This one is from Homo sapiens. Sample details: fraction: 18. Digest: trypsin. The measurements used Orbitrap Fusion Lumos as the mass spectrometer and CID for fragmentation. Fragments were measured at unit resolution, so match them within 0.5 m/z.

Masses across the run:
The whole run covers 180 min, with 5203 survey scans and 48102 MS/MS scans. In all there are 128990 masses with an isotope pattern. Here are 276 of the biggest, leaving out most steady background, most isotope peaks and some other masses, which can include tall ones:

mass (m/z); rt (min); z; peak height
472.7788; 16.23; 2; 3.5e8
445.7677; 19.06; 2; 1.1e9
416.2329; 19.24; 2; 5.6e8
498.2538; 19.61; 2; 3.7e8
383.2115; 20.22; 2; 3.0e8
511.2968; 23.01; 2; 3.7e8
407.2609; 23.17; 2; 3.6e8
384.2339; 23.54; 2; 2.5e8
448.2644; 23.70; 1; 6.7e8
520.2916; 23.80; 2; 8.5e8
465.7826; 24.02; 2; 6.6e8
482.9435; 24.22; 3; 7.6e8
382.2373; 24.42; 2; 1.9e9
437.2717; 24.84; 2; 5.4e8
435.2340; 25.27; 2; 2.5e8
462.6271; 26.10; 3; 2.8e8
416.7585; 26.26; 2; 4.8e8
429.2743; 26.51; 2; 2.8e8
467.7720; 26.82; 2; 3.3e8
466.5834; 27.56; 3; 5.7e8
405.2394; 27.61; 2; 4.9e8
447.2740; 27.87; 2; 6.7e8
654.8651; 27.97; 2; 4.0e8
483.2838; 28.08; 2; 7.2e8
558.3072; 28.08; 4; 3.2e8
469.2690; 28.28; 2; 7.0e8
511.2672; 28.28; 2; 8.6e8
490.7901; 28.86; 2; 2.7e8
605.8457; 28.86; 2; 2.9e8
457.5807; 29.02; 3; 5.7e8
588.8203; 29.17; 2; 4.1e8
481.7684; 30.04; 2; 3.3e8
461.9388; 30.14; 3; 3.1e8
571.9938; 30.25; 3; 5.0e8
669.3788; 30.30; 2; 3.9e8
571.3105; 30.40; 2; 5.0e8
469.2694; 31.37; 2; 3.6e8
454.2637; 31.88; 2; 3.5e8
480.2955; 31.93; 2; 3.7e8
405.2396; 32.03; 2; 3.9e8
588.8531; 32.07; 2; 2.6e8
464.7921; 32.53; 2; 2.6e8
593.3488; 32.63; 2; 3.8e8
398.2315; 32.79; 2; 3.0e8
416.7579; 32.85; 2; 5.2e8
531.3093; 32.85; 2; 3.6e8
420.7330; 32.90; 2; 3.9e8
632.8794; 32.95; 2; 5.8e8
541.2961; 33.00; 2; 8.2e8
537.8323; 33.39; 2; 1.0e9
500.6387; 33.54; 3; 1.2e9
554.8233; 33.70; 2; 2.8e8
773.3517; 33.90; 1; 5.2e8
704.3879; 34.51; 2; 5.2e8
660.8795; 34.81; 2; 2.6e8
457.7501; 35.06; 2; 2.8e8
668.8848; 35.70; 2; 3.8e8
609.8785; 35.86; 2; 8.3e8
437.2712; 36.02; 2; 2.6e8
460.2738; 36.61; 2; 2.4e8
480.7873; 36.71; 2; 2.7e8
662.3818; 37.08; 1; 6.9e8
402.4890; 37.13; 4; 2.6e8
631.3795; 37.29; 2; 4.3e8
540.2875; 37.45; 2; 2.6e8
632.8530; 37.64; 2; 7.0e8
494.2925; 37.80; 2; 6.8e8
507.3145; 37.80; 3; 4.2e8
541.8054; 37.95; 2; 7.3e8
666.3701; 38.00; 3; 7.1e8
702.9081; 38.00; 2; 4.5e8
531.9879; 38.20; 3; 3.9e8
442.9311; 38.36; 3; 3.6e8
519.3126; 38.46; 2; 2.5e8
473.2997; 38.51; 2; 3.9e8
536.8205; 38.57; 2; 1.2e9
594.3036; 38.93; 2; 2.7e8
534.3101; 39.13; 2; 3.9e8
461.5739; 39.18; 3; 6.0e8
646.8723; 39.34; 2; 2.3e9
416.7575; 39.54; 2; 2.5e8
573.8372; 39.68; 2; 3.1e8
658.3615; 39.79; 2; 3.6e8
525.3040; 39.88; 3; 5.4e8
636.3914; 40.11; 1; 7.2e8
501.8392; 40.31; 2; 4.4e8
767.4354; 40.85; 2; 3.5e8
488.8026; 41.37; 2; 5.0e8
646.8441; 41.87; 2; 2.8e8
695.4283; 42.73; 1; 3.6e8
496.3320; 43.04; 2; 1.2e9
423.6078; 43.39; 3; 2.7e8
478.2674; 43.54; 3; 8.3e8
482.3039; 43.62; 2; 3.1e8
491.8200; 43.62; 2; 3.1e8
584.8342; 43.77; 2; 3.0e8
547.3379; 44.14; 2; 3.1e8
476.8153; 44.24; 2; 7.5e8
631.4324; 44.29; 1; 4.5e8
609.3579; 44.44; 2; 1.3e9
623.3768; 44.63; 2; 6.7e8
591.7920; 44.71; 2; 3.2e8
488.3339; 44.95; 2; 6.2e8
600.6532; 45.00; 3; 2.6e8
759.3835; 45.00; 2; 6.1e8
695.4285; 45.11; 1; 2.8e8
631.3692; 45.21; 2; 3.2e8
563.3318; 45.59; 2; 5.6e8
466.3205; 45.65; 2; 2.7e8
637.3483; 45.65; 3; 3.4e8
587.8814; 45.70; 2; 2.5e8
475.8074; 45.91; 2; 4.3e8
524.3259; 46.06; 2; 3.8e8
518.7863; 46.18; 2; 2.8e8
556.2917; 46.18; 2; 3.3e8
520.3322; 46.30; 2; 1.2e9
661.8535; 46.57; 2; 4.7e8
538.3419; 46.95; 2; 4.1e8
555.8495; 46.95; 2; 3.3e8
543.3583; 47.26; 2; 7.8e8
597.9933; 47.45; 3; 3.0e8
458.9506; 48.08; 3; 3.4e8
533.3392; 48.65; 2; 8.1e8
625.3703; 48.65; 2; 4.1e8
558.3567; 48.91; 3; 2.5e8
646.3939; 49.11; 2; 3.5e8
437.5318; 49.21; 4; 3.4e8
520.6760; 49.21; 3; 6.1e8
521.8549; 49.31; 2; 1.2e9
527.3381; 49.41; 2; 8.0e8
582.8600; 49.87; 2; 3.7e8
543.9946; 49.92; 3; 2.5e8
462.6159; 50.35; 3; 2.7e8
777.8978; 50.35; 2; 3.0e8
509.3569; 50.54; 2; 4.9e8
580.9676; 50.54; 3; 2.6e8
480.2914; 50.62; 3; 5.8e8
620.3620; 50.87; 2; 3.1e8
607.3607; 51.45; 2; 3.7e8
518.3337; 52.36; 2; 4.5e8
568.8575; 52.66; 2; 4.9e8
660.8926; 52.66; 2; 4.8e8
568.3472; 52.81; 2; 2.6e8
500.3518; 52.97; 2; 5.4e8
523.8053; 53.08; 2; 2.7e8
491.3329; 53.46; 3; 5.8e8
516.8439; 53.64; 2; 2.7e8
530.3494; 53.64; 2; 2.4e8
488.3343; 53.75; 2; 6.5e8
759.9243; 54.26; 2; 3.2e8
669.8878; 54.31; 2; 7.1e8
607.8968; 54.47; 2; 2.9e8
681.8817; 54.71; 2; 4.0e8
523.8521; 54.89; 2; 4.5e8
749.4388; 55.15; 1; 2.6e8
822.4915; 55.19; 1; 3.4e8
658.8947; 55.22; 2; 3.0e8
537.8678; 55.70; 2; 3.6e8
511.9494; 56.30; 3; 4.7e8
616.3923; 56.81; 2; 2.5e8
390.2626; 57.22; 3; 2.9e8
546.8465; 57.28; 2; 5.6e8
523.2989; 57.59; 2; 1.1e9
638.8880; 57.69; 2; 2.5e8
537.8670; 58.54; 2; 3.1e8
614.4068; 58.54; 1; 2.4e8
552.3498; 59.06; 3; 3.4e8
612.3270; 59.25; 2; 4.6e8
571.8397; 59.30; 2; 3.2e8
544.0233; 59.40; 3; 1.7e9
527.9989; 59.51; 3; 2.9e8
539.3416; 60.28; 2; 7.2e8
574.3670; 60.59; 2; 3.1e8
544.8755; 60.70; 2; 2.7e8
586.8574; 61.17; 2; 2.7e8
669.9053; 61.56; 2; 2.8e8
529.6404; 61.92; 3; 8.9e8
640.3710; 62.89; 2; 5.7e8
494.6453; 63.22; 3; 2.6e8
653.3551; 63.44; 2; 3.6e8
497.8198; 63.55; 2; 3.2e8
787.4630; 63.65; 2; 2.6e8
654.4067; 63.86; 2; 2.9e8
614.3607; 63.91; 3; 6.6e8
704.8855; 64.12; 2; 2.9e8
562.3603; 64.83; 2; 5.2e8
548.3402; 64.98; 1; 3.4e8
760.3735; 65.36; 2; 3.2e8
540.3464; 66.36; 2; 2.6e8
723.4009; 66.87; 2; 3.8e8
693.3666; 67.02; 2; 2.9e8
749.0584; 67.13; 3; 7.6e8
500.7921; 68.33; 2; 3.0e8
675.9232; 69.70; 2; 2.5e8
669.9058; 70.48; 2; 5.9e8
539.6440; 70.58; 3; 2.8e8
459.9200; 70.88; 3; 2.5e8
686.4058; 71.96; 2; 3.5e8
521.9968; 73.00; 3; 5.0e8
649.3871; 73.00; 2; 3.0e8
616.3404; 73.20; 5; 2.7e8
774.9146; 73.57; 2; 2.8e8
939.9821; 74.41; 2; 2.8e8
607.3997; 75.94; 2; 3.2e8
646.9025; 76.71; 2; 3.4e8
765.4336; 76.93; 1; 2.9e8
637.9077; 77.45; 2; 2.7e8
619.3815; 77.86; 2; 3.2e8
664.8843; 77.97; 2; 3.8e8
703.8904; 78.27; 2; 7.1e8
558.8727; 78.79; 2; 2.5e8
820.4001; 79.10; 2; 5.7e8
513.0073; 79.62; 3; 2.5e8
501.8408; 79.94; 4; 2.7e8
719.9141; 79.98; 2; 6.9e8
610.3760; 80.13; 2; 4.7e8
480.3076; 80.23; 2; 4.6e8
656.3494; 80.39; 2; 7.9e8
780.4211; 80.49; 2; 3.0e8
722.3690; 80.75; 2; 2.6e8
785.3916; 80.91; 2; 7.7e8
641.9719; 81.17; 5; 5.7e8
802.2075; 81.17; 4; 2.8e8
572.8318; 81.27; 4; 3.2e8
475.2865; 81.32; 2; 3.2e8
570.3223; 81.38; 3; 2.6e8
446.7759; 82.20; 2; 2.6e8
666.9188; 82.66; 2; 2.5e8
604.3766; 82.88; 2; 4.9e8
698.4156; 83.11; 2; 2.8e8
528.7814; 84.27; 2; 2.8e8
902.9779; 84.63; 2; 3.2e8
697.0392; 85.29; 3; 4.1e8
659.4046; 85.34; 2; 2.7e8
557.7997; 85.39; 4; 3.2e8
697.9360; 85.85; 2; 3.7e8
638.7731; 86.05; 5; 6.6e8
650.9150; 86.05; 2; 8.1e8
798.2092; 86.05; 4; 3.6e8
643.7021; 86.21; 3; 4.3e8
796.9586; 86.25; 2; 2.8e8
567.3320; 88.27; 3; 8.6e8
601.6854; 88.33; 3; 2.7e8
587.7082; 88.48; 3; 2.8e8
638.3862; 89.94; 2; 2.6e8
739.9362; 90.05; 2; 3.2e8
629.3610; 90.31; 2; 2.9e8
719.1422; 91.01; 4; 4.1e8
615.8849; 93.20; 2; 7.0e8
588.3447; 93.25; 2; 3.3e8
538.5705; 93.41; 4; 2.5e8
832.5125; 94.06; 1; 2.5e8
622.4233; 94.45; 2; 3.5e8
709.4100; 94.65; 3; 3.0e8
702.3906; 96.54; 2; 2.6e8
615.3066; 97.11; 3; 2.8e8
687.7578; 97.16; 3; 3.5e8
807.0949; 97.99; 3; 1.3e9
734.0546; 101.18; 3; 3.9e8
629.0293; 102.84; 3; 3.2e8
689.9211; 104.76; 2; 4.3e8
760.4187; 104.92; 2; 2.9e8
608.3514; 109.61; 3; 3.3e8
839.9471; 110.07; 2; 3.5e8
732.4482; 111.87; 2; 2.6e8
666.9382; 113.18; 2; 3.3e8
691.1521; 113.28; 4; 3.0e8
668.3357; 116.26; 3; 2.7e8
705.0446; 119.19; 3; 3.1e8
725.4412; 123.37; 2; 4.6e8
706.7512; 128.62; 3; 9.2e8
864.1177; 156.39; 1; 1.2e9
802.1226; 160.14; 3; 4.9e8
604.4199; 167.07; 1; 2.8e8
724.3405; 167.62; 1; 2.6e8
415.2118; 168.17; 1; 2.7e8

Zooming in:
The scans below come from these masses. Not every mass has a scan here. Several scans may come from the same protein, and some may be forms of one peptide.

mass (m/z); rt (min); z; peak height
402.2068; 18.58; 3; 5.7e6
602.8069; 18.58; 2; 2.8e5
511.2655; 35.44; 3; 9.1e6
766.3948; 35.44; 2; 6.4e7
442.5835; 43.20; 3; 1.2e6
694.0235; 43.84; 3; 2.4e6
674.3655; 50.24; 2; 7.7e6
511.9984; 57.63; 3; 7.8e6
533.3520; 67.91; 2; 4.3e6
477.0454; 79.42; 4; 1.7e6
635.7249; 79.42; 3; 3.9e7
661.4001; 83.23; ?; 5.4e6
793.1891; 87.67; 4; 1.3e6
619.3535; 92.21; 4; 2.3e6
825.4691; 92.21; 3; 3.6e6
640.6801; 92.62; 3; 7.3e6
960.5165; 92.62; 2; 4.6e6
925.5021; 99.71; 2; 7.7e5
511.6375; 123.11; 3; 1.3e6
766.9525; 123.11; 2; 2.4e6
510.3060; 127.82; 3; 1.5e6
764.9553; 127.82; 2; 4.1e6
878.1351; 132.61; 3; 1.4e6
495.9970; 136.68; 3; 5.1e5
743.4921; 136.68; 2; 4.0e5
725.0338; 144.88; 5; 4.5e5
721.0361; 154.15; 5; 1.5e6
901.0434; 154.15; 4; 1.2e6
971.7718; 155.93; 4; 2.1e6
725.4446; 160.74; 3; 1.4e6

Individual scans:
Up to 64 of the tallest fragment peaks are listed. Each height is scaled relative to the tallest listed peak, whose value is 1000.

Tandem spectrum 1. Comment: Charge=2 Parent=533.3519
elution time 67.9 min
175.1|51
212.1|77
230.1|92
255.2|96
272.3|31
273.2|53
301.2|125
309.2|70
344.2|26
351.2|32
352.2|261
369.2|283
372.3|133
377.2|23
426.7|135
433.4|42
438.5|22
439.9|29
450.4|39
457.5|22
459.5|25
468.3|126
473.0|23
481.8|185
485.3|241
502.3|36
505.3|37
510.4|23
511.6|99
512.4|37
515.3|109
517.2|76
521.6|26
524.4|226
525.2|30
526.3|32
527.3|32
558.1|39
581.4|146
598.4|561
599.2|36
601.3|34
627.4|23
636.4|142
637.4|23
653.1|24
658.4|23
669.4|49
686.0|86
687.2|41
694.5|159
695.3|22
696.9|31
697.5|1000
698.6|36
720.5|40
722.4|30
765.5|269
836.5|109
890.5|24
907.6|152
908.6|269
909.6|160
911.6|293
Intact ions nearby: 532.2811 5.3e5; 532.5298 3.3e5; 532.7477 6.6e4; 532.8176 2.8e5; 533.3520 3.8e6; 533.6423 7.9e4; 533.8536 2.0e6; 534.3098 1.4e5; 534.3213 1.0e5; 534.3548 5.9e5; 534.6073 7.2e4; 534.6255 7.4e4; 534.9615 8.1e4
Matches:
1) (tmt)-AALLVPPR - 99%
From: Plakophilin-2 (PKP2, Q99959)
What each peak is: 175.1 -> y1; 272.3 -> y2; 369.2 -> y3; 468.3 -> y4; 581.4 -> y5; 694.5 -> y6; 765.5 -> y7; 301.2 -> b1; 372.3 -> b2; 485.3 -> b3; 598.4 -> b4; 697.5 -> b5; 255.2 -> y2-NH3; 351.2 -> y3-H2O; 352.2 -> y3-NH3; 273.2 -> a1; 344.2 -> a2; 524.4 -> parent-H2O++; 695.3 -> y6 iso1; 698.6 -> b5 iso1

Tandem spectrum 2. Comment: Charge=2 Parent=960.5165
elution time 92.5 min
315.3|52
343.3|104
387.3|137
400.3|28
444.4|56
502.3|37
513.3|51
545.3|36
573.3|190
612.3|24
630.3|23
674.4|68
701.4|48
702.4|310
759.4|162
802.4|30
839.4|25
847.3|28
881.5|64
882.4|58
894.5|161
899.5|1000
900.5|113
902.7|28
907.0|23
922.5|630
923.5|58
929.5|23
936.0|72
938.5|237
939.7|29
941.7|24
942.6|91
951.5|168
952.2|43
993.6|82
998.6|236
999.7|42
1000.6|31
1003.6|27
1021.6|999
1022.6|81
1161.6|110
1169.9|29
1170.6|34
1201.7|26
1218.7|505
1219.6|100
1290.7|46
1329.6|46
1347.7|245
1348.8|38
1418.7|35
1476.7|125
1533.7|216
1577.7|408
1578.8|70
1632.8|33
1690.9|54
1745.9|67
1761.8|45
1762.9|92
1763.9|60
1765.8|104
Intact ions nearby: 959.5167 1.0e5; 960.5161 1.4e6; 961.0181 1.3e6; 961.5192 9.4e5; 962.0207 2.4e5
Matches:
1) (tmt)-ITEEGYVPTAQDVLR - 99%
From: Guanine nucleotide-binding protein subunit alpha-15 (GNA15, P30679)
What each peak is: 387.3 -> y3; 502.3 -> y4; 630.3 -> y5; 701.4 -> y6; 802.4 -> y7; 899.5 -> y8; 998.6 -> y9; 1161.6 -> y10; 1218.7 -> y11; 1347.7 -> y12; 1476.7 -> y13; 1577.7 -> y14; 343.3 -> b1; 444.4 -> b2; 573.3 -> b3; 702.4 -> b4; 759.4 -> b5; 922.5 -> b6; 1021.6 -> b7; 1219.6 -> b9; 1290.7 -> b10; 1418.7 -> b11; 1533.7 -> b12; 1632.8 -> b13; 1745.9 -> b14; 612.3 -> y5-H2O; 881.5 -> y8-H2O; 1329.6 -> y12-H2O; 1003.6 -> b7-H2O; 315.3 -> a1; 545.3 -> a3; 894.5 -> a6; 993.6 -> a7; 951.5 -> parent-H2O++; 900.5 -> y8 iso1; 923.5 -> b6 iso1; 999.7 -> y9 iso1; 1022.6 -> b7 iso1; 1348.8 -> y12 iso1; 1578.8 -> y14 iso1

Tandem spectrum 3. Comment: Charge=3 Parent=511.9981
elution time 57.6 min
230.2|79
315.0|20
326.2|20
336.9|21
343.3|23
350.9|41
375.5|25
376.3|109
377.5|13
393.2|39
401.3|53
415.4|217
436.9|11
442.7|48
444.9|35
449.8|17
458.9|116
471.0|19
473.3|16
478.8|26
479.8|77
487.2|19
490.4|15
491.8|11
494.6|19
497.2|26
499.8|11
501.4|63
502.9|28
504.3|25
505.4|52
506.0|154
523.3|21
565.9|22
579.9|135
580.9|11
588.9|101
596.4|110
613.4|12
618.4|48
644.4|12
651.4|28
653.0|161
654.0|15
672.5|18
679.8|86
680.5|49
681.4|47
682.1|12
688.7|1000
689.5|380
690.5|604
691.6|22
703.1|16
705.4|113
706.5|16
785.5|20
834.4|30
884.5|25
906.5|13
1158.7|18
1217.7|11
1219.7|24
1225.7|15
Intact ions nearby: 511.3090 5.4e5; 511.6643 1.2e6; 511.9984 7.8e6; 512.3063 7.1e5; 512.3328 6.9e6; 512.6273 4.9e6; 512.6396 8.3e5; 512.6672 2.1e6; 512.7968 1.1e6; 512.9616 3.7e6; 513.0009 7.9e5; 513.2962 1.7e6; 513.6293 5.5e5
Matches:
1) (tmt)-LK(tmt)ESLEK(tmt) - 95%
From: Dystonin (DST, Q03001)
What each peak is: 376.3 -> y1; 505.4 -> y2; 618.4 -> y3; 705.4 -> y4; 834.4 -> y5; 596.4 -> y6++; 343.3 -> b1; 350.9 -> b2++; 415.4 -> b3++; 458.9 -> b4++; 579.9 -> b6++; 506.0 -> parent-H2O+++; 706.5 -> y4 iso1

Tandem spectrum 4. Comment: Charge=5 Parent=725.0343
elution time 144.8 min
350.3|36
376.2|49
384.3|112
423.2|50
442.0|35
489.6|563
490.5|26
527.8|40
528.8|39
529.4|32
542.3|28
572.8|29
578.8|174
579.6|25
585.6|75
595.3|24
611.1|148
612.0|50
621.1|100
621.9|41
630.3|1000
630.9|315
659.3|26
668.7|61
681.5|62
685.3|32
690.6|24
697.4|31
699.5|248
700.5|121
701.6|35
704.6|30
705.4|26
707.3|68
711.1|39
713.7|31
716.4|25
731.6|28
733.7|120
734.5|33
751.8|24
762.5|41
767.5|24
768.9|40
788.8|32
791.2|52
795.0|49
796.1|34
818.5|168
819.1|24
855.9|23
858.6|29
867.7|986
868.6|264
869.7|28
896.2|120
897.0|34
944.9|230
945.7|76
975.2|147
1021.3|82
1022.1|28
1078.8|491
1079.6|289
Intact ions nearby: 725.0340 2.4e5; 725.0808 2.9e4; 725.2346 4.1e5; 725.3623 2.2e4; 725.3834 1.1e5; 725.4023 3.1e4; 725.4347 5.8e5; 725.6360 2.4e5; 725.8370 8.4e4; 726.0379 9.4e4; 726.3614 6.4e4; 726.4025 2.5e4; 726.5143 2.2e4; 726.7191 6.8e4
Matches:
1) (tmt)-M(ox)IWW(kyn)ANK(tmt)DPLPPLDPQAIK(tmt)PILK(tmt) - 45%
2) (tmt)-M(ox)IW(kyn)WANK(tmt)DPLPPLDPQAIK(tmt)PILK(tmt) - 40%
The doubt is over which residue is modified.
From: Stalled ribosome sensor GCN1 (GCN1, Q92616)
What each peak is under the best match: 376.2 -> y1; 489.6 -> y2; 699.5 -> y4; 621.1 -> y7++; 733.7 -> y9++; 896.2 -> y12++; 944.9 -> y13++; 630.3 -> y13+++; 867.7 -> b10++; 1021.3 -> b13++; 1078.8 -> b14++; 975.2 -> b19+++; 700.5 -> y4 iso1

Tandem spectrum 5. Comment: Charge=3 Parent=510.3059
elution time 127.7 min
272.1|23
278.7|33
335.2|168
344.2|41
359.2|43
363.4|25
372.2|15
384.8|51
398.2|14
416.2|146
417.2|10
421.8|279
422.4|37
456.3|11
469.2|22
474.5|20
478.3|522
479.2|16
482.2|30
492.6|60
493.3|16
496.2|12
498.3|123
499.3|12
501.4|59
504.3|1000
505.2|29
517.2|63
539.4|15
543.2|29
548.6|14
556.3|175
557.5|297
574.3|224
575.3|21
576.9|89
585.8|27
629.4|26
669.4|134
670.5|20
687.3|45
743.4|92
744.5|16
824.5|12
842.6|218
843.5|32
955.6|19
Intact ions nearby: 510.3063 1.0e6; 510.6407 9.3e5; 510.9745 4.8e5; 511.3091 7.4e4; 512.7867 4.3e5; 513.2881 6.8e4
Matches:
1) (tmt)-LLTWVIGTGSPR - 99%
From: Stalled ribosome sensor GCN1 (GCN1, Q92616)
What each peak is: 272.1 -> y2; 359.2 -> y3; 416.2 -> y4; 517.2 -> y5; 574.3 -> y6; 687.3 -> y7; 344.2 -> y7++; 456.3 -> b2; 743.4 -> b4; 842.6 -> b5; 421.8 -> b5++; 955.6 -> b6; 478.3 -> b6++; 585.8 -> b9++; 629.4 -> b10++; 556.3 -> y6-H2O; 278.7 -> y6-H2O++; 335.2 -> y7-H2O++; 384.8 -> y8-H2O++; 576.9 -> b9-H2O++; 498.3 -> b7-H2O++ or b7-NH3++; 557.5 -> b3 or b8++; 504.3 -> parent-H2O+++; 417.2 -> y4 iso1; 575.3 -> y6 iso1; 744.5 -> b4 iso1; 843.5 -> b5 iso1

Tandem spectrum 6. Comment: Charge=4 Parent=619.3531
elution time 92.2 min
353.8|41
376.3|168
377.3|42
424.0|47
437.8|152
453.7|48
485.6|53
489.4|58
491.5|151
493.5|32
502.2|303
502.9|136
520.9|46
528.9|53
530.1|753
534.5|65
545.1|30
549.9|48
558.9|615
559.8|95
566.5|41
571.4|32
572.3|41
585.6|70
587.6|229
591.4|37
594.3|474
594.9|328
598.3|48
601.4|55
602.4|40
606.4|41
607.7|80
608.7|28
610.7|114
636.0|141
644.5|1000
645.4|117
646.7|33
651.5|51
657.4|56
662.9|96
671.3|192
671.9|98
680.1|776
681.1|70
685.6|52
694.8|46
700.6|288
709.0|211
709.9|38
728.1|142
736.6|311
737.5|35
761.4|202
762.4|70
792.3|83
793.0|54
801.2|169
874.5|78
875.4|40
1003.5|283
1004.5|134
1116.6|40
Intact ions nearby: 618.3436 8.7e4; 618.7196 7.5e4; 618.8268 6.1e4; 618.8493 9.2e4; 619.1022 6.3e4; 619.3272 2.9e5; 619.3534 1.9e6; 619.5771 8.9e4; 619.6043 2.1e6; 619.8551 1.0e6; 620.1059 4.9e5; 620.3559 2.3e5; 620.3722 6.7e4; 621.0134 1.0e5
Matches:
1) (tmt)-SLDSELEIANDPDK(tmt)IK(tmt) - 99%
From: Dystonin (DST, Q03001)
What each peak is: 376.3 -> y1; 489.4 -> y2; 530.1 -> y5++; 587.6 -> y6++; 680.1 -> y8++; 736.6 -> y9++; 491.5 -> y9+++; 801.2 -> y10++; 761.4 -> b5; 874.5 -> b6; 437.8 -> b6++; 1003.5 -> b7; 502.2 -> b7++; 1116.6 -> b8; 558.9 -> b8++; 594.3 -> b9++; 651.5 -> b10++; 709.0 -> b11++; 644.5 -> y7++ or y13+++; 377.3 -> y1 iso1; 762.4 -> b5 iso1; 875.4 -> b6 iso1; 1004.5 -> b7 iso1

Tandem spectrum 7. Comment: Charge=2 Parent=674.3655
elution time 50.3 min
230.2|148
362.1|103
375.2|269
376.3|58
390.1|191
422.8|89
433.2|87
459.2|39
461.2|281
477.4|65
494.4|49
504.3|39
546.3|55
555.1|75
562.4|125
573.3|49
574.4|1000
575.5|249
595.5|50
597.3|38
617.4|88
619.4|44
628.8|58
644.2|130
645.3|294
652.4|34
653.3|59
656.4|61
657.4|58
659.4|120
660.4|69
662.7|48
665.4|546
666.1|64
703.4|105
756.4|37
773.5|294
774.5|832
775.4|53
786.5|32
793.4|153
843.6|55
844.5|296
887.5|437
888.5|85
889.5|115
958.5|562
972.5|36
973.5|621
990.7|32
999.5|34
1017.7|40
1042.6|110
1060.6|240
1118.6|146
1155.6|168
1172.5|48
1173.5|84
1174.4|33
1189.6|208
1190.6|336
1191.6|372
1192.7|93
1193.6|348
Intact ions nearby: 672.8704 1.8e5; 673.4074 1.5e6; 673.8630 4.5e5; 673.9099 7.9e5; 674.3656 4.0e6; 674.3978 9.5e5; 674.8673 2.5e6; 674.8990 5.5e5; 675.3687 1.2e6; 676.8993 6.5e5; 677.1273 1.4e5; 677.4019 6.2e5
Matches:
1) (tmt)-C(cam)AIAQAESLR - 99%
From: Small ribosomal subunit protein uS3 (RPS3, P23396)
What each peak is: 375.2 -> y3; 504.3 -> y4; 703.4 -> y6; 774.5 -> y7; 887.5 -> y8; 958.5 -> y9; 390.1 -> b1; 461.2 -> b2; 574.4 -> b3; 645.3 -> b4; 773.5 -> b5; 844.5 -> b6; 973.5 -> b7; 1060.6 -> b8; 1173.5 -> b9; 1042.6 -> b8-H2O; 1155.6 -> b9-H2O; 362.1 -> a1; 433.2 -> a2; 546.3 -> a3; 617.4 -> a4; 665.4 -> parent-H2O++; 376.3 -> y3 iso1; 775.4 -> y7 iso1; 888.5 -> y8 iso1; 1174.4 -> b9 iso1

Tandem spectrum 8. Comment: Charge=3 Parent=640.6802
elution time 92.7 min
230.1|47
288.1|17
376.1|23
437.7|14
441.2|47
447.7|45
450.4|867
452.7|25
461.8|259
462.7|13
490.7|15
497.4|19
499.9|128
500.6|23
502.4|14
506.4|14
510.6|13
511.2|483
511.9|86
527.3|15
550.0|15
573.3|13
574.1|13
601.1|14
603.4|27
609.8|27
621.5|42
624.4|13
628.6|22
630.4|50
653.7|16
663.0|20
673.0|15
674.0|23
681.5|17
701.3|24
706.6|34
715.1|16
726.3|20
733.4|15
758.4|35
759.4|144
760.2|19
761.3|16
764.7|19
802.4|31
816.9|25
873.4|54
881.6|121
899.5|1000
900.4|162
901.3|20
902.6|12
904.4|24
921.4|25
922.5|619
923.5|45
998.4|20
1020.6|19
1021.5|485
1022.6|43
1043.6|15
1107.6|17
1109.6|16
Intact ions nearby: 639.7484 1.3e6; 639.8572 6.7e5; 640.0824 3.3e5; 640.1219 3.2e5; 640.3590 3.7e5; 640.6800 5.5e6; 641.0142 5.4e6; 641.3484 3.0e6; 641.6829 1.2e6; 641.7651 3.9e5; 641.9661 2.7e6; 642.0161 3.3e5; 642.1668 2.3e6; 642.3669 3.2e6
The same neutral mass as scan 2, at another charge and at about the same time. The peaks in common include that scan's b5, b6, b7, y5, y7 and y8.
Matches:
1) (tmt)-ITEEGYVPTAQDVLR - 99%
From: Guanine nucleotide-binding protein subunit alpha-15 (GNA15, P30679)
What each peak is: 630.4 -> y5; 802.4 -> y7; 899.5 -> y8; 450.4 -> y8++; 499.9 -> y9++; 609.8 -> y11++; 759.4 -> b5; 922.5 -> b6; 461.8 -> b6++; 1021.5 -> b7; 511.2 -> b7++; 816.9 -> b13++; 873.4 -> b14++; 904.4 -> b6-H2O; 758.4 -> b12-H2O++; 900.4 -> y8 iso1; 923.5 -> b6 iso1; 1022.6 -> b7 iso1

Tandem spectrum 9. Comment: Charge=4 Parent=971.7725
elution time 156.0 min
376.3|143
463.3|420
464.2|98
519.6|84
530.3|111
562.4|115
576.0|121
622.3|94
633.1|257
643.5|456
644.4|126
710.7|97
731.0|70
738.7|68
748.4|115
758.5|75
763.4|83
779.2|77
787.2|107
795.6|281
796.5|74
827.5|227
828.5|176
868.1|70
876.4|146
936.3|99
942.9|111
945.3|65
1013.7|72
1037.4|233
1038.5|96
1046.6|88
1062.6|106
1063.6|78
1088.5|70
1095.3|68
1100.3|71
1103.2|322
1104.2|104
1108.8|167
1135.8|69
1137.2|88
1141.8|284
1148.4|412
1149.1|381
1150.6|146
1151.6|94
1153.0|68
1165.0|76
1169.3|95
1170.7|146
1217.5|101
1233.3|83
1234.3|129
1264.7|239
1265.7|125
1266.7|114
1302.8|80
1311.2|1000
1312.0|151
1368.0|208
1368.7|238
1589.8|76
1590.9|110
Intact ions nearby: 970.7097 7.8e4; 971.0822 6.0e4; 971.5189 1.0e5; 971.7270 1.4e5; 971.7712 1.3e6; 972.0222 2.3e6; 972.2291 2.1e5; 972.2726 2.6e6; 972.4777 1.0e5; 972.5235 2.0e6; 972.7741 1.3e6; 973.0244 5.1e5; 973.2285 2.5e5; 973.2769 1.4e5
Matches:
1) (tmt)-SAAALPSPILNPDIPYNQLFINNEWQDAVSK(tmt) - 99%
From: Aldehyde dehydrogenase X, mitochondrial (ALDH1B1, P30837)
What each peak is: 376.3 -> y1; 463.3 -> y2; 562.4 -> y3; 748.4 -> y5; 876.4 -> y6; 1062.6 -> y7; 1148.4 -> y17++; 1368.0 -> y21++; 530.3 -> b4; 643.5 -> b5; 827.5 -> b7; 1150.6 -> b10; 576.0 -> b10++; 1264.7 -> b11; 1589.8 -> b14; 795.6 -> b14++; 1046.6 -> b18++; 1103.2 -> b19++; 1233.3 -> b21++; 464.2 -> y2 iso1; 644.4 -> b5 iso1; 1063.6 -> y7 iso1; 1151.6 -> b10 iso1; 1265.7 -> b11 iso1

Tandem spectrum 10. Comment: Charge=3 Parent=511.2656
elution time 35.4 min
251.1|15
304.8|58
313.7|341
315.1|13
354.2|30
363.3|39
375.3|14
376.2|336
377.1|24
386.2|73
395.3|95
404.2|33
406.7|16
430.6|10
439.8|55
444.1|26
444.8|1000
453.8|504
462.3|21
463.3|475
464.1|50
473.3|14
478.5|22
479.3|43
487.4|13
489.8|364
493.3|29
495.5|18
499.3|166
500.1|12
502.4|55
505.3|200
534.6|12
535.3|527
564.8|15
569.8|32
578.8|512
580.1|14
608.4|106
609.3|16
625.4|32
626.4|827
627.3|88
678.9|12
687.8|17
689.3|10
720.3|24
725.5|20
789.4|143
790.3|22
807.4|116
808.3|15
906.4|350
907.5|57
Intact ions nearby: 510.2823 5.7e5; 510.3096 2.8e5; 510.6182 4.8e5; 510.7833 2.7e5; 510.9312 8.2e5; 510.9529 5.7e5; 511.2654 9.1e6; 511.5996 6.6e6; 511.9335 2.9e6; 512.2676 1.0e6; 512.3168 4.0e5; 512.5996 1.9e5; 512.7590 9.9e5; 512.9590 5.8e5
Matches:
1) (tmt)-NEC(cam)SSVYSK(tmt) - 99%
From: Dystonin (DST, Q03001)
What each peak is: 376.2 -> y1; 463.3 -> y2; 626.4 -> y3; 313.7 -> y3++; 725.5 -> y4; 363.3 -> y4++; 720.3 -> b4; 807.4 -> b5; 404.2 -> b5++; 906.4 -> b6; 453.8 -> b6++; 535.3 -> b7++; 578.8 -> b8++; 608.4 -> y3-H2O; 354.2 -> y4-H2O++; 789.4 -> b5-H2O; 395.3 -> b5-H2O++; 444.8 -> b6-H2O++; 569.8 -> b8-H2O++; 505.3 -> parent-H2O+++; 377.1 -> y1 iso1; 464.1 -> y2 iso1; 609.3 -> y3-H2O iso1; 627.3 -> y3 iso1; 808.3 -> b5 iso1; 907.5 -> b6 iso1

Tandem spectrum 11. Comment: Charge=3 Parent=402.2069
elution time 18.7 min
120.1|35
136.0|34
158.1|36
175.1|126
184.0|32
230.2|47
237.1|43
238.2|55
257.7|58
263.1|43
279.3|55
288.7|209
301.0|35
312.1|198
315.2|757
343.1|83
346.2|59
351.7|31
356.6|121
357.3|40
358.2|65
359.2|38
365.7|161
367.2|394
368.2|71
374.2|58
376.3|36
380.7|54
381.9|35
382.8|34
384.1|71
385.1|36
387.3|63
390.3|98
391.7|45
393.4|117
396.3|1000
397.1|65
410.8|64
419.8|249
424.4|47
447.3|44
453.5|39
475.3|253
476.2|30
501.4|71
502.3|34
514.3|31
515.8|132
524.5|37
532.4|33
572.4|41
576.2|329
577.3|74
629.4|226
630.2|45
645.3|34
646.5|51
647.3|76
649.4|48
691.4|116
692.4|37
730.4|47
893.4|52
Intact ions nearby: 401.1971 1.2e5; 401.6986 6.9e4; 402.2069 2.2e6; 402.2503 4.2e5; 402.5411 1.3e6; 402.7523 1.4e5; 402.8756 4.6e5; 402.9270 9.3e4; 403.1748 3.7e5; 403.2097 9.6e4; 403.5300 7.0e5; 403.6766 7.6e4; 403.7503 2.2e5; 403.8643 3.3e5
Matches:
1) (tmt)-HFDTYHR - 99%
From: Plakophilin-2 (PKP2, Q99959)
What each peak is: 175.1 -> y1; 312.1 -> y2; 475.3 -> y3; 576.2 -> y4; 288.7 -> y4++; 691.4 -> y5; 346.2 -> y5++; 419.8 -> y6++; 367.2 -> b1; 514.3 -> b2; 629.4 -> b3; 315.2 -> b3++; 730.4 -> b4; 365.7 -> b4++; 893.4 -> b5; 447.3 -> b5++; 515.8 -> b6++; 158.1 -> y1-NH3; 356.6 -> b4-H2O++; 396.3 -> parent-H2O+++; 120.1 -> imm F; 136.0 -> imm Y; 368.2 -> b1 iso1; 476.2 -> y3 iso1; 577.3 -> y4 iso1; 630.2 -> b3 iso1; 692.4 -> y5 iso1

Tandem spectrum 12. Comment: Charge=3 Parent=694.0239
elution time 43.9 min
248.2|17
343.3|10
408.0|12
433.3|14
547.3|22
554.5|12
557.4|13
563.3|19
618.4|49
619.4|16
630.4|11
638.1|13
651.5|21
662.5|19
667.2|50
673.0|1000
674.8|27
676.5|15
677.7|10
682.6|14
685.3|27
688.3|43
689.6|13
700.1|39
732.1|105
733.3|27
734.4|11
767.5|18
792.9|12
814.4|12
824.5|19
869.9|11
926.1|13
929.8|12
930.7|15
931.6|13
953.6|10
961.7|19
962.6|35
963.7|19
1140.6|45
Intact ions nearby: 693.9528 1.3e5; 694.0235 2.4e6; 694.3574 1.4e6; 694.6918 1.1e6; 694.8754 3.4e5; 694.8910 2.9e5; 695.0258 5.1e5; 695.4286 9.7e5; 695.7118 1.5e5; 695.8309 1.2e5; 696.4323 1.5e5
Matches:
1) (tmt)-LGREEPAMSM(ox)DANGK(tmt) - 70%
2) (tmt)-LGREEPAM(ox)SMDANGK(tmt) - 30%
The doubt is over which residue is modified.
From: Coatomer subunit beta' (COPB2, P35606)
What each peak is under the best match: 547.3 -> y3; 618.4 -> y4; 685.3 -> b4; 674.8 -> b10++; 732.1 -> b11++; 667.2 -> b4-H2O; 688.3 -> parent-H2O+++; 619.4 -> y4 iso1

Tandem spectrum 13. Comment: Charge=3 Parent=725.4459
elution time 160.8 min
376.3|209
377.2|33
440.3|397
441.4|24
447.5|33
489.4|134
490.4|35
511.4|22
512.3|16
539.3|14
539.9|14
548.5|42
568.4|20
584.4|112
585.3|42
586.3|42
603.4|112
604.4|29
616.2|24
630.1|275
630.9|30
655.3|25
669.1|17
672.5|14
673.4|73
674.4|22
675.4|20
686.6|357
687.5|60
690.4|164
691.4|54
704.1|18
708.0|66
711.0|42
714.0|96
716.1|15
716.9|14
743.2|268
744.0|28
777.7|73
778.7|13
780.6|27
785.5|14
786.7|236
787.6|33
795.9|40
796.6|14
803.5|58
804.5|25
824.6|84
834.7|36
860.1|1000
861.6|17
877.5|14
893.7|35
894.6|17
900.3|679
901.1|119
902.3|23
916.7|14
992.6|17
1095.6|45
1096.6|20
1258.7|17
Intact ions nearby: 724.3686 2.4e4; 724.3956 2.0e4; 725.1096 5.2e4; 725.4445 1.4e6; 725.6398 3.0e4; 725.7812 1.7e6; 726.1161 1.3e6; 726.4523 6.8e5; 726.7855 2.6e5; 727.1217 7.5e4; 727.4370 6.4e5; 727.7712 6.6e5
Matches:
1) (tmt)-QLIPVISDYLLSNLK(tmt) - 99%
From: Huntingtin (HTT, P42858)
What each peak is: 376.3 -> y1; 489.4 -> y2; 603.4 -> y3; 690.4 -> y4; 803.5 -> y5; 795.9 -> y12++; 584.4 -> b3; 780.6 -> b5; 893.7 -> b6; 1095.6 -> b8; 548.5 -> b8++; 1258.7 -> b9; 630.1 -> b9++; 686.6 -> b10++; 743.2 -> b11++; 786.7 -> b12++; 900.3 -> b14++; 586.3 -> y3-NH3; 673.4 -> y4-NH3; 377.2 -> y1 iso1; 490.4 -> y2 iso1; 585.3 -> b3 iso1; 604.4 -> y3 iso1; 674.4 -> y4-NH3 iso1; 691.4 -> y4 iso1; 804.5 -> y5 iso1; 894.6 -> b6 iso1; 1096.6 -> b8 iso1

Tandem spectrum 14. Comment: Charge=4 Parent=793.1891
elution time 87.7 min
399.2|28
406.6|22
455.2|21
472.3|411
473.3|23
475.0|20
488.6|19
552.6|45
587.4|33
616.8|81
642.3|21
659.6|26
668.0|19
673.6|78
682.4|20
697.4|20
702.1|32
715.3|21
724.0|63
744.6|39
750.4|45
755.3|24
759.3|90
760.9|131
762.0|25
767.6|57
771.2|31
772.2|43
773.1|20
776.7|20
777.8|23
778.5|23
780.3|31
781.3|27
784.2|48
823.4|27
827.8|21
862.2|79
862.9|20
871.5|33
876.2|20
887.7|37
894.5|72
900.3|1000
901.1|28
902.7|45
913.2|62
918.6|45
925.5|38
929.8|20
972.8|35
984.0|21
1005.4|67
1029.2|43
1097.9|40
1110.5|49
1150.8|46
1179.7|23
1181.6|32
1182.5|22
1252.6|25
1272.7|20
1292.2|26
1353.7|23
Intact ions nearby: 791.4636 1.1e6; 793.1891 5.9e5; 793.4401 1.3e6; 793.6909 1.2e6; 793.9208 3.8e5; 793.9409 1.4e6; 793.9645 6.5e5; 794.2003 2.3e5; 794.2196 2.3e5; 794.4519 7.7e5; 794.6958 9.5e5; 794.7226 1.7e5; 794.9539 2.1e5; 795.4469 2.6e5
Matches:
1) (tmt)-K(tmt)PQYEQLTAAGQGILSRPGEDPSLR - 99%
From: Dystonin (DST, Q03001)
What each peak is: 472.3 -> y4; 913.2 -> y18++; 1179.7 -> y22++; 616.8 -> b6++; 759.3 -> b9++; 887.7 -> b12++; 972.8 -> b14++; 1029.2 -> b15++; 1150.8 -> b17++; 900.3 -> b21+++; 473.3 -> y4 iso1

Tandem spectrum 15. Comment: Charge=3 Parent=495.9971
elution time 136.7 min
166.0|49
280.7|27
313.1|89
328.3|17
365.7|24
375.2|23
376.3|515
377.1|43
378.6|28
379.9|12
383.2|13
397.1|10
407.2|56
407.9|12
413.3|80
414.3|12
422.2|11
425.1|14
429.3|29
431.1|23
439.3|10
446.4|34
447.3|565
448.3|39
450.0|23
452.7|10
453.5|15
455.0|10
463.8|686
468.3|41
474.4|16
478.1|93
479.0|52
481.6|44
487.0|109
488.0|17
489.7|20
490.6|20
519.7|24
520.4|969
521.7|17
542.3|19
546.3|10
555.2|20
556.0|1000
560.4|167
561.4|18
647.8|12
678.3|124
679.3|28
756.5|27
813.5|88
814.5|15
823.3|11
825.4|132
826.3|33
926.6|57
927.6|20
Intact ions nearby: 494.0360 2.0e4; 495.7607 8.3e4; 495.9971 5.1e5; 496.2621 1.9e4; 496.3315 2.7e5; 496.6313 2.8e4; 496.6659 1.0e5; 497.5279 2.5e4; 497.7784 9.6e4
Matches:
1) (tmt)-LASALAGLIAK(tmt) - 99%
From: Dystonin (DST, Q03001)
What each peak is: 376.3 -> y1; 447.3 -> y2; 560.4 -> y3; 280.7 -> y3++; 365.7 -> y5++; 756.5 -> b6; 378.6 -> b6++; 813.5 -> b7; 407.2 -> b7++; 926.6 -> b8; 463.8 -> b8++; 520.4 -> b9++; 556.0 -> b10++; 429.3 -> y2-H2O; 377.1 -> y1 iso1; 448.3 -> y2 iso1; 561.4 -> y3 iso1; 814.5 -> b7 iso1; 927.6 -> b8 iso1

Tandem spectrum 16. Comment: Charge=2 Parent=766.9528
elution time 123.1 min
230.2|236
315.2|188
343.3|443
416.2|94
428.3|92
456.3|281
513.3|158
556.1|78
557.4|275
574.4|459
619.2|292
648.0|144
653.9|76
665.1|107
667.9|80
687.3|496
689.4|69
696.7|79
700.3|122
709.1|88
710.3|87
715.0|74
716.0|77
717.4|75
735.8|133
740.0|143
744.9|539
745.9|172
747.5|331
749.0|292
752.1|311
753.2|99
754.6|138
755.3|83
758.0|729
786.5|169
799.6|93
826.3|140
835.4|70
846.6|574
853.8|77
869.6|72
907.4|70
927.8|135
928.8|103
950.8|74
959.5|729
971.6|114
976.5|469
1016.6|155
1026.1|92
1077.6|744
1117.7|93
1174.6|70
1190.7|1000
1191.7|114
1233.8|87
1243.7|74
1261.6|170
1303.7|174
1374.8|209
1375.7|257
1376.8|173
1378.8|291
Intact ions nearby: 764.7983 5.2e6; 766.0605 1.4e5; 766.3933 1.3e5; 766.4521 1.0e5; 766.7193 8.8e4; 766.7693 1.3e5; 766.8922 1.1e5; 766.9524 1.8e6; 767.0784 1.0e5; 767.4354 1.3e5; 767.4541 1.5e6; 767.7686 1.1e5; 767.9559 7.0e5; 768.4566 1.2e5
Compared with scan 5, this peptide measures about 4.00 Da heavier. The peaks in common include scan 5's b2, y4, y6 and y7. Moved by the same mass: scan 5's b4 to 747.5, b5 to 846.6, b6 to 959.5.
Matches:
1) (tmt)-LLTW(kyn)VIGTGSPR - 90%
From: Stalled ribosome sensor GCN1 (GCN1, Q92616)
What each peak is: 416.2 -> y4; 574.4 -> y6; 687.3 -> y7; 786.5 -> y8; 976.5 -> y9; 1077.6 -> y10; 1190.7 -> y11; 343.3 -> b1; 456.3 -> b2; 557.4 -> b3; 747.5 -> b4; 846.6 -> b5; 959.5 -> b6; 1016.6 -> b7; 1117.7 -> b8; 1174.6 -> b9; 1261.6 -> b10; 556.1 -> y6-H2O; 1243.7 -> b10-H2O; 315.2 -> a1; 428.3 -> a2; 1233.8 -> a10; 758.0 -> parent-H2O++; 1191.7 -> y11 iso1

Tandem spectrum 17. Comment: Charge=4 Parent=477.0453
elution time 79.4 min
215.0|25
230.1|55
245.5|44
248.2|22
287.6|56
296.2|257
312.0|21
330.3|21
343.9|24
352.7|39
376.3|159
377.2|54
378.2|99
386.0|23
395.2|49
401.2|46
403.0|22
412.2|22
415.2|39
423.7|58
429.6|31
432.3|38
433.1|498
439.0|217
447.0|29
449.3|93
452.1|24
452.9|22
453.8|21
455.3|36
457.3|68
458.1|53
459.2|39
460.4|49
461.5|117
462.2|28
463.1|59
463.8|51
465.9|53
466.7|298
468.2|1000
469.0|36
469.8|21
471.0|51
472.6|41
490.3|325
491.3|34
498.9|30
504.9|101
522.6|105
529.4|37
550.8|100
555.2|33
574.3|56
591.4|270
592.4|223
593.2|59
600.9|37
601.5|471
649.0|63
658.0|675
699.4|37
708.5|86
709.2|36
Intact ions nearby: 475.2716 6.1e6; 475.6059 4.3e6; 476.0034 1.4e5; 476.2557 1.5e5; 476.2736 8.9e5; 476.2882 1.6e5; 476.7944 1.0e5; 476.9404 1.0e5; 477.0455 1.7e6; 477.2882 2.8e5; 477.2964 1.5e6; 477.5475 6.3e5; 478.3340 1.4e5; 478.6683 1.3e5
Matches:
1) (tmt)-LK(tmt)DDLGTITNK(tmt) - 99%
From: Dystonin (DST, Q03001)
What each peak is: 376.3 -> y1; 490.3 -> y2; 591.4 -> y3; 296.2 -> y3++; 522.6 -> b5++; 550.8 -> b6++; 601.5 -> b7++; 658.0 -> b8++; 708.5 -> b9++; 377.2 -> y1 iso1; 491.3 -> y2 iso1

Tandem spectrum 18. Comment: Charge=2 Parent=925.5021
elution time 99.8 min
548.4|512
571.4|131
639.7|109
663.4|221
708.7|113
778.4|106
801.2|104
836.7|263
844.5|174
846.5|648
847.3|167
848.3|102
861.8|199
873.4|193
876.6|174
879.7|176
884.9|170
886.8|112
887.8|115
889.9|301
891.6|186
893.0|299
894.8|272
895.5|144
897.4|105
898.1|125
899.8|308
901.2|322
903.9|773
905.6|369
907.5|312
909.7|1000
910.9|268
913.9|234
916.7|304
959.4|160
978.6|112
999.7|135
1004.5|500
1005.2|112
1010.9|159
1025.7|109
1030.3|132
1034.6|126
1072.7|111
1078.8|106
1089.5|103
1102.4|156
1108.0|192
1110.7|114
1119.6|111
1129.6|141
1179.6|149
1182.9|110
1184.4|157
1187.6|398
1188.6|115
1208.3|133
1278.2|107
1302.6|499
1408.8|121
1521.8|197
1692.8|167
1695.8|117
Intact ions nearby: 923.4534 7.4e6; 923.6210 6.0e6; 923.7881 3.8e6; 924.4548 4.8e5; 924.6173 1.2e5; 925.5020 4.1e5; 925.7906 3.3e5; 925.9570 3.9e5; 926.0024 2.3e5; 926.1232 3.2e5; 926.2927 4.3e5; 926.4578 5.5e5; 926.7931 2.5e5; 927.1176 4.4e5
Matches:
1) (tmt)-VLEC(cam)DLLDDTAK(tmt) - 99%
From: Huntingtin (HTT, P42858)
What each peak is: 548.4 -> y3; 663.4 -> y4; 778.4 -> y5; 891.6 -> y6; 1004.5 -> y7; 1119.6 -> y8; 1408.8 -> y10; 1521.8 -> y11; 571.4 -> b3; 846.5 -> b5; 959.4 -> b6; 1072.7 -> b7; 1187.6 -> b8; 1302.6 -> b9; 916.7 -> parent-H2O++; 847.3 -> b5 iso1; 1188.6 -> b8 iso1

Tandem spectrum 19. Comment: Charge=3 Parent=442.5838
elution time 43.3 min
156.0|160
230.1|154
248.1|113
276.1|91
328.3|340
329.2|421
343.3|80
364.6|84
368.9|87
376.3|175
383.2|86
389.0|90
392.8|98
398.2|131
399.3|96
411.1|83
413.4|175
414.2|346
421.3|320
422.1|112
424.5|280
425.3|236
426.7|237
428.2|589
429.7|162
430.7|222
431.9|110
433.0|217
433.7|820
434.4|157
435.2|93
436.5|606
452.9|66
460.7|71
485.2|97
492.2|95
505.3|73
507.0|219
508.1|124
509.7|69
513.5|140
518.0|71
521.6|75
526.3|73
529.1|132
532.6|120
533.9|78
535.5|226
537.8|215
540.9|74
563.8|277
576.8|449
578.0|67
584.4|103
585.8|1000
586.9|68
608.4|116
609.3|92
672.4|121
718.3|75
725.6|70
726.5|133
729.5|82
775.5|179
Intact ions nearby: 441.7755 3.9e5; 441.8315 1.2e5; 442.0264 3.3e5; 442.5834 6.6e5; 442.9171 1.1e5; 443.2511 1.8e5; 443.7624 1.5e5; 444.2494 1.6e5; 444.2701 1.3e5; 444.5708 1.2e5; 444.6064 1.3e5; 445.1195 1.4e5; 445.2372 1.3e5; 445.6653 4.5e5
Matches:
1) (tmt)-AEPQALGPGTR - 55%
From: Uncharacterized protein C2orf81 (C2orf81, A6NN90), if the peptide is right
What each peak is: 276.1 -> y2; 513.5 -> y10++; 726.5 -> b5; 436.5 -> parent-H2O+++

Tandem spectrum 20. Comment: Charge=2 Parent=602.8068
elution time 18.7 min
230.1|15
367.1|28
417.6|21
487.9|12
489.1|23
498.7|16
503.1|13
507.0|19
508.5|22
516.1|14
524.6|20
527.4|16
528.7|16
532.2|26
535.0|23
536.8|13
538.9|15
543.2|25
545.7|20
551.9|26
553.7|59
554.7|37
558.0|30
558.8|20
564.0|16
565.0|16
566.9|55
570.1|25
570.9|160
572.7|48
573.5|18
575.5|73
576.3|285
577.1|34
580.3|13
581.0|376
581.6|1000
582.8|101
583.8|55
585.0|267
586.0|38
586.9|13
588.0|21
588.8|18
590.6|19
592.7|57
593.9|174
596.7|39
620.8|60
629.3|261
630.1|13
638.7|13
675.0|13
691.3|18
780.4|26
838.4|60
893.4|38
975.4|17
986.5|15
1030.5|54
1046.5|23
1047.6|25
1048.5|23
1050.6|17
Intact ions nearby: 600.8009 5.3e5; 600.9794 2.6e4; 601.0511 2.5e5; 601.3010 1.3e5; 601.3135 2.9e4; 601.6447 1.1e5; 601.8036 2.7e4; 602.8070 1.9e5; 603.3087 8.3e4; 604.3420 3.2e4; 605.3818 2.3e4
The same neutral mass as scan 11, at another charge and at about the same time. Recurring here: scan 11's b1, b3, b5 and y4.
Matches:
1) (tmt)-HFDTYHR - 95%
From: Plakophilin-2 (PKP2, Q99959)
What each peak is: 576.3 -> y4; 838.4 -> y6; 367.1 -> b1; 629.3 -> b3; 893.4 -> b5; 1030.5 -> b6; 593.9 -> parent-H2O++; 577.1 -> y4 iso1; 630.1 -> b3 iso1

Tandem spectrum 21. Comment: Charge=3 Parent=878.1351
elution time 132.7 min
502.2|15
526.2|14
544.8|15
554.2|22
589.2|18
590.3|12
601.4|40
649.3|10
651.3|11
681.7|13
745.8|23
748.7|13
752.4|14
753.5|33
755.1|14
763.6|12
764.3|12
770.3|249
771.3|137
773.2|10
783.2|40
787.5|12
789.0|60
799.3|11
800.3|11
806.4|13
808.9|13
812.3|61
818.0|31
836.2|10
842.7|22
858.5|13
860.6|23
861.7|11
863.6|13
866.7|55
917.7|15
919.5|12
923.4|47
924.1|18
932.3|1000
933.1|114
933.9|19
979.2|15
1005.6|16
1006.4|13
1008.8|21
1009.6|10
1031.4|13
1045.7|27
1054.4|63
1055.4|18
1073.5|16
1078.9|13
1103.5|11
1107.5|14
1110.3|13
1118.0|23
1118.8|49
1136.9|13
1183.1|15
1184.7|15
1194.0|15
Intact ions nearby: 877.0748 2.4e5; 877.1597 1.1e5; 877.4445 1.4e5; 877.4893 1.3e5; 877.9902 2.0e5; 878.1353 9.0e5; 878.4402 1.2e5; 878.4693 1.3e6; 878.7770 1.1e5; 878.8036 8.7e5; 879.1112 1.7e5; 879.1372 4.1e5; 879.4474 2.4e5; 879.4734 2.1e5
Matches:
1) (tmt)-VYLASLETLDNGK(tmt)PFQESY - 99%
From: Aldehyde dehydrogenase X, mitochondrial (ALDH1B1, P30837)
What each peak is: 770.3 -> y6; 753.5 -> b12++; 932.3 -> b13++; 1054.4 -> b15++; 1118.0 -> b16++; 601.4 -> b9-H2O++; 771.3 -> y6 iso1

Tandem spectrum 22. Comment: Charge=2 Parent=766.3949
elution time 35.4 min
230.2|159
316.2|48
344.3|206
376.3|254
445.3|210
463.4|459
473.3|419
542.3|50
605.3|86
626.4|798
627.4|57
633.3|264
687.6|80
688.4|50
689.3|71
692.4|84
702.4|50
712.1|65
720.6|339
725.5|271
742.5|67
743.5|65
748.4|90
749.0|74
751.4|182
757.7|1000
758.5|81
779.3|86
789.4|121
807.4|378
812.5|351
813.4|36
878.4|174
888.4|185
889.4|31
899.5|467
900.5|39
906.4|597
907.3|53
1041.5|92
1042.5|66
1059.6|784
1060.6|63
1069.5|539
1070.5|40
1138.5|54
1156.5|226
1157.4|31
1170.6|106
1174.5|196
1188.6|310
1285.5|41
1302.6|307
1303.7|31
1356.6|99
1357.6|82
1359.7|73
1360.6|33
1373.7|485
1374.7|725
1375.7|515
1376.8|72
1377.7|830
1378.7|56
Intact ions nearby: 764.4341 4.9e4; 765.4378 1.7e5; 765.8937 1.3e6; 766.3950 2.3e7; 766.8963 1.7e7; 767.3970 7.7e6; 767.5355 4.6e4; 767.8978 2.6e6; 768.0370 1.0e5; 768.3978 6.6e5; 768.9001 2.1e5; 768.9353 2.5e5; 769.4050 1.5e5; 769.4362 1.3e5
Same neutral mass as scan 10, at another charge and at about the same time. Shared peaks include that scan's b5, b6, y1, y2, y3 and y4.
Matches:
1) (tmt)-NEC(cam)SSVYSK(tmt) - 99%
From: Dystonin (DST, Q03001)
What each peak is: 376.3 -> y1; 463.4 -> y2; 626.4 -> y3; 725.5 -> y4; 812.5 -> y5; 899.5 -> y6; 1059.6 -> y7; 1188.6 -> y8; 344.3 -> b1; 473.3 -> b2; 633.3 -> b3; 807.4 -> b5; 906.4 -> b6; 1069.5 -> b7; 1156.5 -> b8; 1170.6 -> y8-H2O; 702.4 -> b4-H2O; 789.4 -> b5-H2O; 888.4 -> b6-H2O; 1138.5 -> b8-H2O; 316.2 -> a1; 605.3 -> a3; 692.4 -> a4; 779.3 -> a5; 878.4 -> a6; 445.3 -> a2 or y2-H2O; 1041.5 -> a7 or y7-H2O; 757.7 -> parent-H2O++; 627.4 -> y3 iso1; 813.4 -> y5 iso1; 900.5 -> y6 iso1; 907.3 -> b6 iso1; 1060.6 -> y7 iso1; 1070.5 -> b7 iso1; 1157.4 -> b8 iso1

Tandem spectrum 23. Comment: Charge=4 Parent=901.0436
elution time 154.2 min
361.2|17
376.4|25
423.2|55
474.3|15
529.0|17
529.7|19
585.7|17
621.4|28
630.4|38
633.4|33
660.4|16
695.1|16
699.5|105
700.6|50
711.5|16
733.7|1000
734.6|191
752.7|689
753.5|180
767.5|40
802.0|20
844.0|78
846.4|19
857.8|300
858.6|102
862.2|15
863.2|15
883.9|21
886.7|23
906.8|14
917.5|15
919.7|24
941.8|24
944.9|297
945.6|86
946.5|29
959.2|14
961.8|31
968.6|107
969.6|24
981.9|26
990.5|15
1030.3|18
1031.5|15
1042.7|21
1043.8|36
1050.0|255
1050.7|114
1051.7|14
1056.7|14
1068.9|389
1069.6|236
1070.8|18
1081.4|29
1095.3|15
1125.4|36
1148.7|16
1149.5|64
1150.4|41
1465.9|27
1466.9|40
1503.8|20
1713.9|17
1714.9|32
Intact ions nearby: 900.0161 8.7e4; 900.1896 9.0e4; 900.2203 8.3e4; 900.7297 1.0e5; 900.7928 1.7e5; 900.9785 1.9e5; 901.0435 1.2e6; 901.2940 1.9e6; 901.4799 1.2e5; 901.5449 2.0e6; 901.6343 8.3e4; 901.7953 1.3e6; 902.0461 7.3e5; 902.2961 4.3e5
Matches:
1) (tmt)-MIWWANK(tmt)DPLPPLDPQAIK(tmt)PILK(tmt) - 99%
From: Stalled ribosome sensor GCN1 (GCN1, Q92616)
What each peak is: 376.4 -> y1; 699.5 -> y4; 1465.9 -> y9; 733.7 -> y9++; 944.9 -> y13++; 630.4 -> y13+++; 1050.0 -> y15++; 752.7 -> b8++; 1068.9 -> b14++; 968.6 -> b19+++; 945.6 -> b12-H2O++; 857.8 -> b10++ or y17+++; 700.6 -> y4 iso1

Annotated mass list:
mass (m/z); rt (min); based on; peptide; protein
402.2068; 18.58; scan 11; (tmt)-HFDTYHR; PKP2
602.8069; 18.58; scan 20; (tmt)-HFDTYHR; PKP2
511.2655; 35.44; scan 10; (tmt)-NEC(cam)SSVYSK(tmt); DST
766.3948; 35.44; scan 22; (tmt)-NEC(cam)SSVYSK(tmt); DST
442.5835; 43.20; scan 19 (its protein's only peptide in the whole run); (tmt)-AEPQALGPGTR (uncertain); C2orf81, if the peptide is right (rests on one peptide)
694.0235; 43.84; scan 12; (tmt)-LGREEPAMSM(ox)DANGK(tmt) (site uncertain); COPB2
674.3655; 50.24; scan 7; (tmt)-C(cam)AIAQAESLR; RPS3
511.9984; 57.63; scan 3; (tmt)-LK(tmt)ESLEK(tmt); DST
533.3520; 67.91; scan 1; (tmt)-AALLVPPR; PKP2
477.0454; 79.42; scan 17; (tmt)-LK(tmt)DDLGTITNK(tmt); DST
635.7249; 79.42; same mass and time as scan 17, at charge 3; (tmt)-LK(tmt)DDLGTITNK(tmt); DST
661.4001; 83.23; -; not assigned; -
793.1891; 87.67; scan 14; (tmt)-K(tmt)PQYEQLTAAGQGILSRPGEDPSLR; DST
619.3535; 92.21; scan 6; (tmt)-SLDSELEIANDPDK(tmt)IK(tmt); DST
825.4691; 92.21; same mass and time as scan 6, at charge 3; (tmt)-SLDSELEIANDPDK(tmt)IK(tmt); DST
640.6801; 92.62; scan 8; (tmt)-ITEEGYVPTAQDVLR; GNA15
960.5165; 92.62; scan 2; (tmt)-ITEEGYVPTAQDVLR; GNA15
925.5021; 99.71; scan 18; (tmt)-VLEC(cam)DLLDDTAK(tmt); HTT
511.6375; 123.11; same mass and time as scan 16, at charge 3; (tmt)-LLTW(kyn)VIGTGSPR; GCN1
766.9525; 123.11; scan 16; (tmt)-LLTW(kyn)VIGTGSPR; GCN1
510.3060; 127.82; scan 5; (tmt)-LLTWVIGTGSPR; GCN1
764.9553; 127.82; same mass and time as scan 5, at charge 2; (tmt)-LLTWVIGTGSPR; GCN1
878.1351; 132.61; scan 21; (tmt)-VYLASLETLDNGK(tmt)PFQESY; ALDH1B1
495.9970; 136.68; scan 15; (tmt)-LASALAGLIAK(tmt); DST
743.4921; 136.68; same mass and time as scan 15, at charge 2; (tmt)-LASALAGLIAK(tmt); DST
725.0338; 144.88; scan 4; (tmt)-M(ox)IWW(kyn)ANK(tmt)DPLPPLDPQAIK(tmt)PILK(tmt) (site uncertain); GCN1
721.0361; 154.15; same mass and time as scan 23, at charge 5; (tmt)-MIWWANK(tmt)DPLPPLDPQAIK(tmt)PILK(tmt); GCN1
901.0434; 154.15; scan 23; (tmt)-MIWWANK(tmt)DPLPPLDPQAIK(tmt)PILK(tmt); GCN1
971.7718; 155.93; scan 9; (tmt)-SAAALPSPILNPDIPYNQLFINNEWQDAVSK(tmt); ALDH1B1
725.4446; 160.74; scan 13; (tmt)-QLIPVISDYLLSNLK(tmt); HTT

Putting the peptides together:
- Scans 1, 11 and 20: 2 peptides of Plakophilin-2 (PKP2, Q99959). These scans cover residues 186-193 and 213-219 of its 881 residues.
- Scans 3, 6, 10, 14, 15, 17 and 22: 6 peptides of Dystonin (DST, Q03001). These scans cover residues 478-486, 1119-1129, 4679-4703, 4950-4956, 6726-6741 and 7026-7036 of its 7570 residues.
- Scans 4, 5, 16 and 23: 2 peptides of Stalled ribosome sensor GCN1 (GCN1, Q92616). These scans cover residues 1043-1054 and 2573-2595 of its 2671 residues.
- Scans 9 and 21: 2 peptides of Aldehyde dehydrogenase X, mitochondrial (ALDH1B1, P30837). These scans cover residues 21-51 and 117-135 of its 517 residues.
- Scans 13 and 18: 2 peptides of Huntingtin (HTT, P42858). These scans cover residues 2789-2815 of its 3142 residues.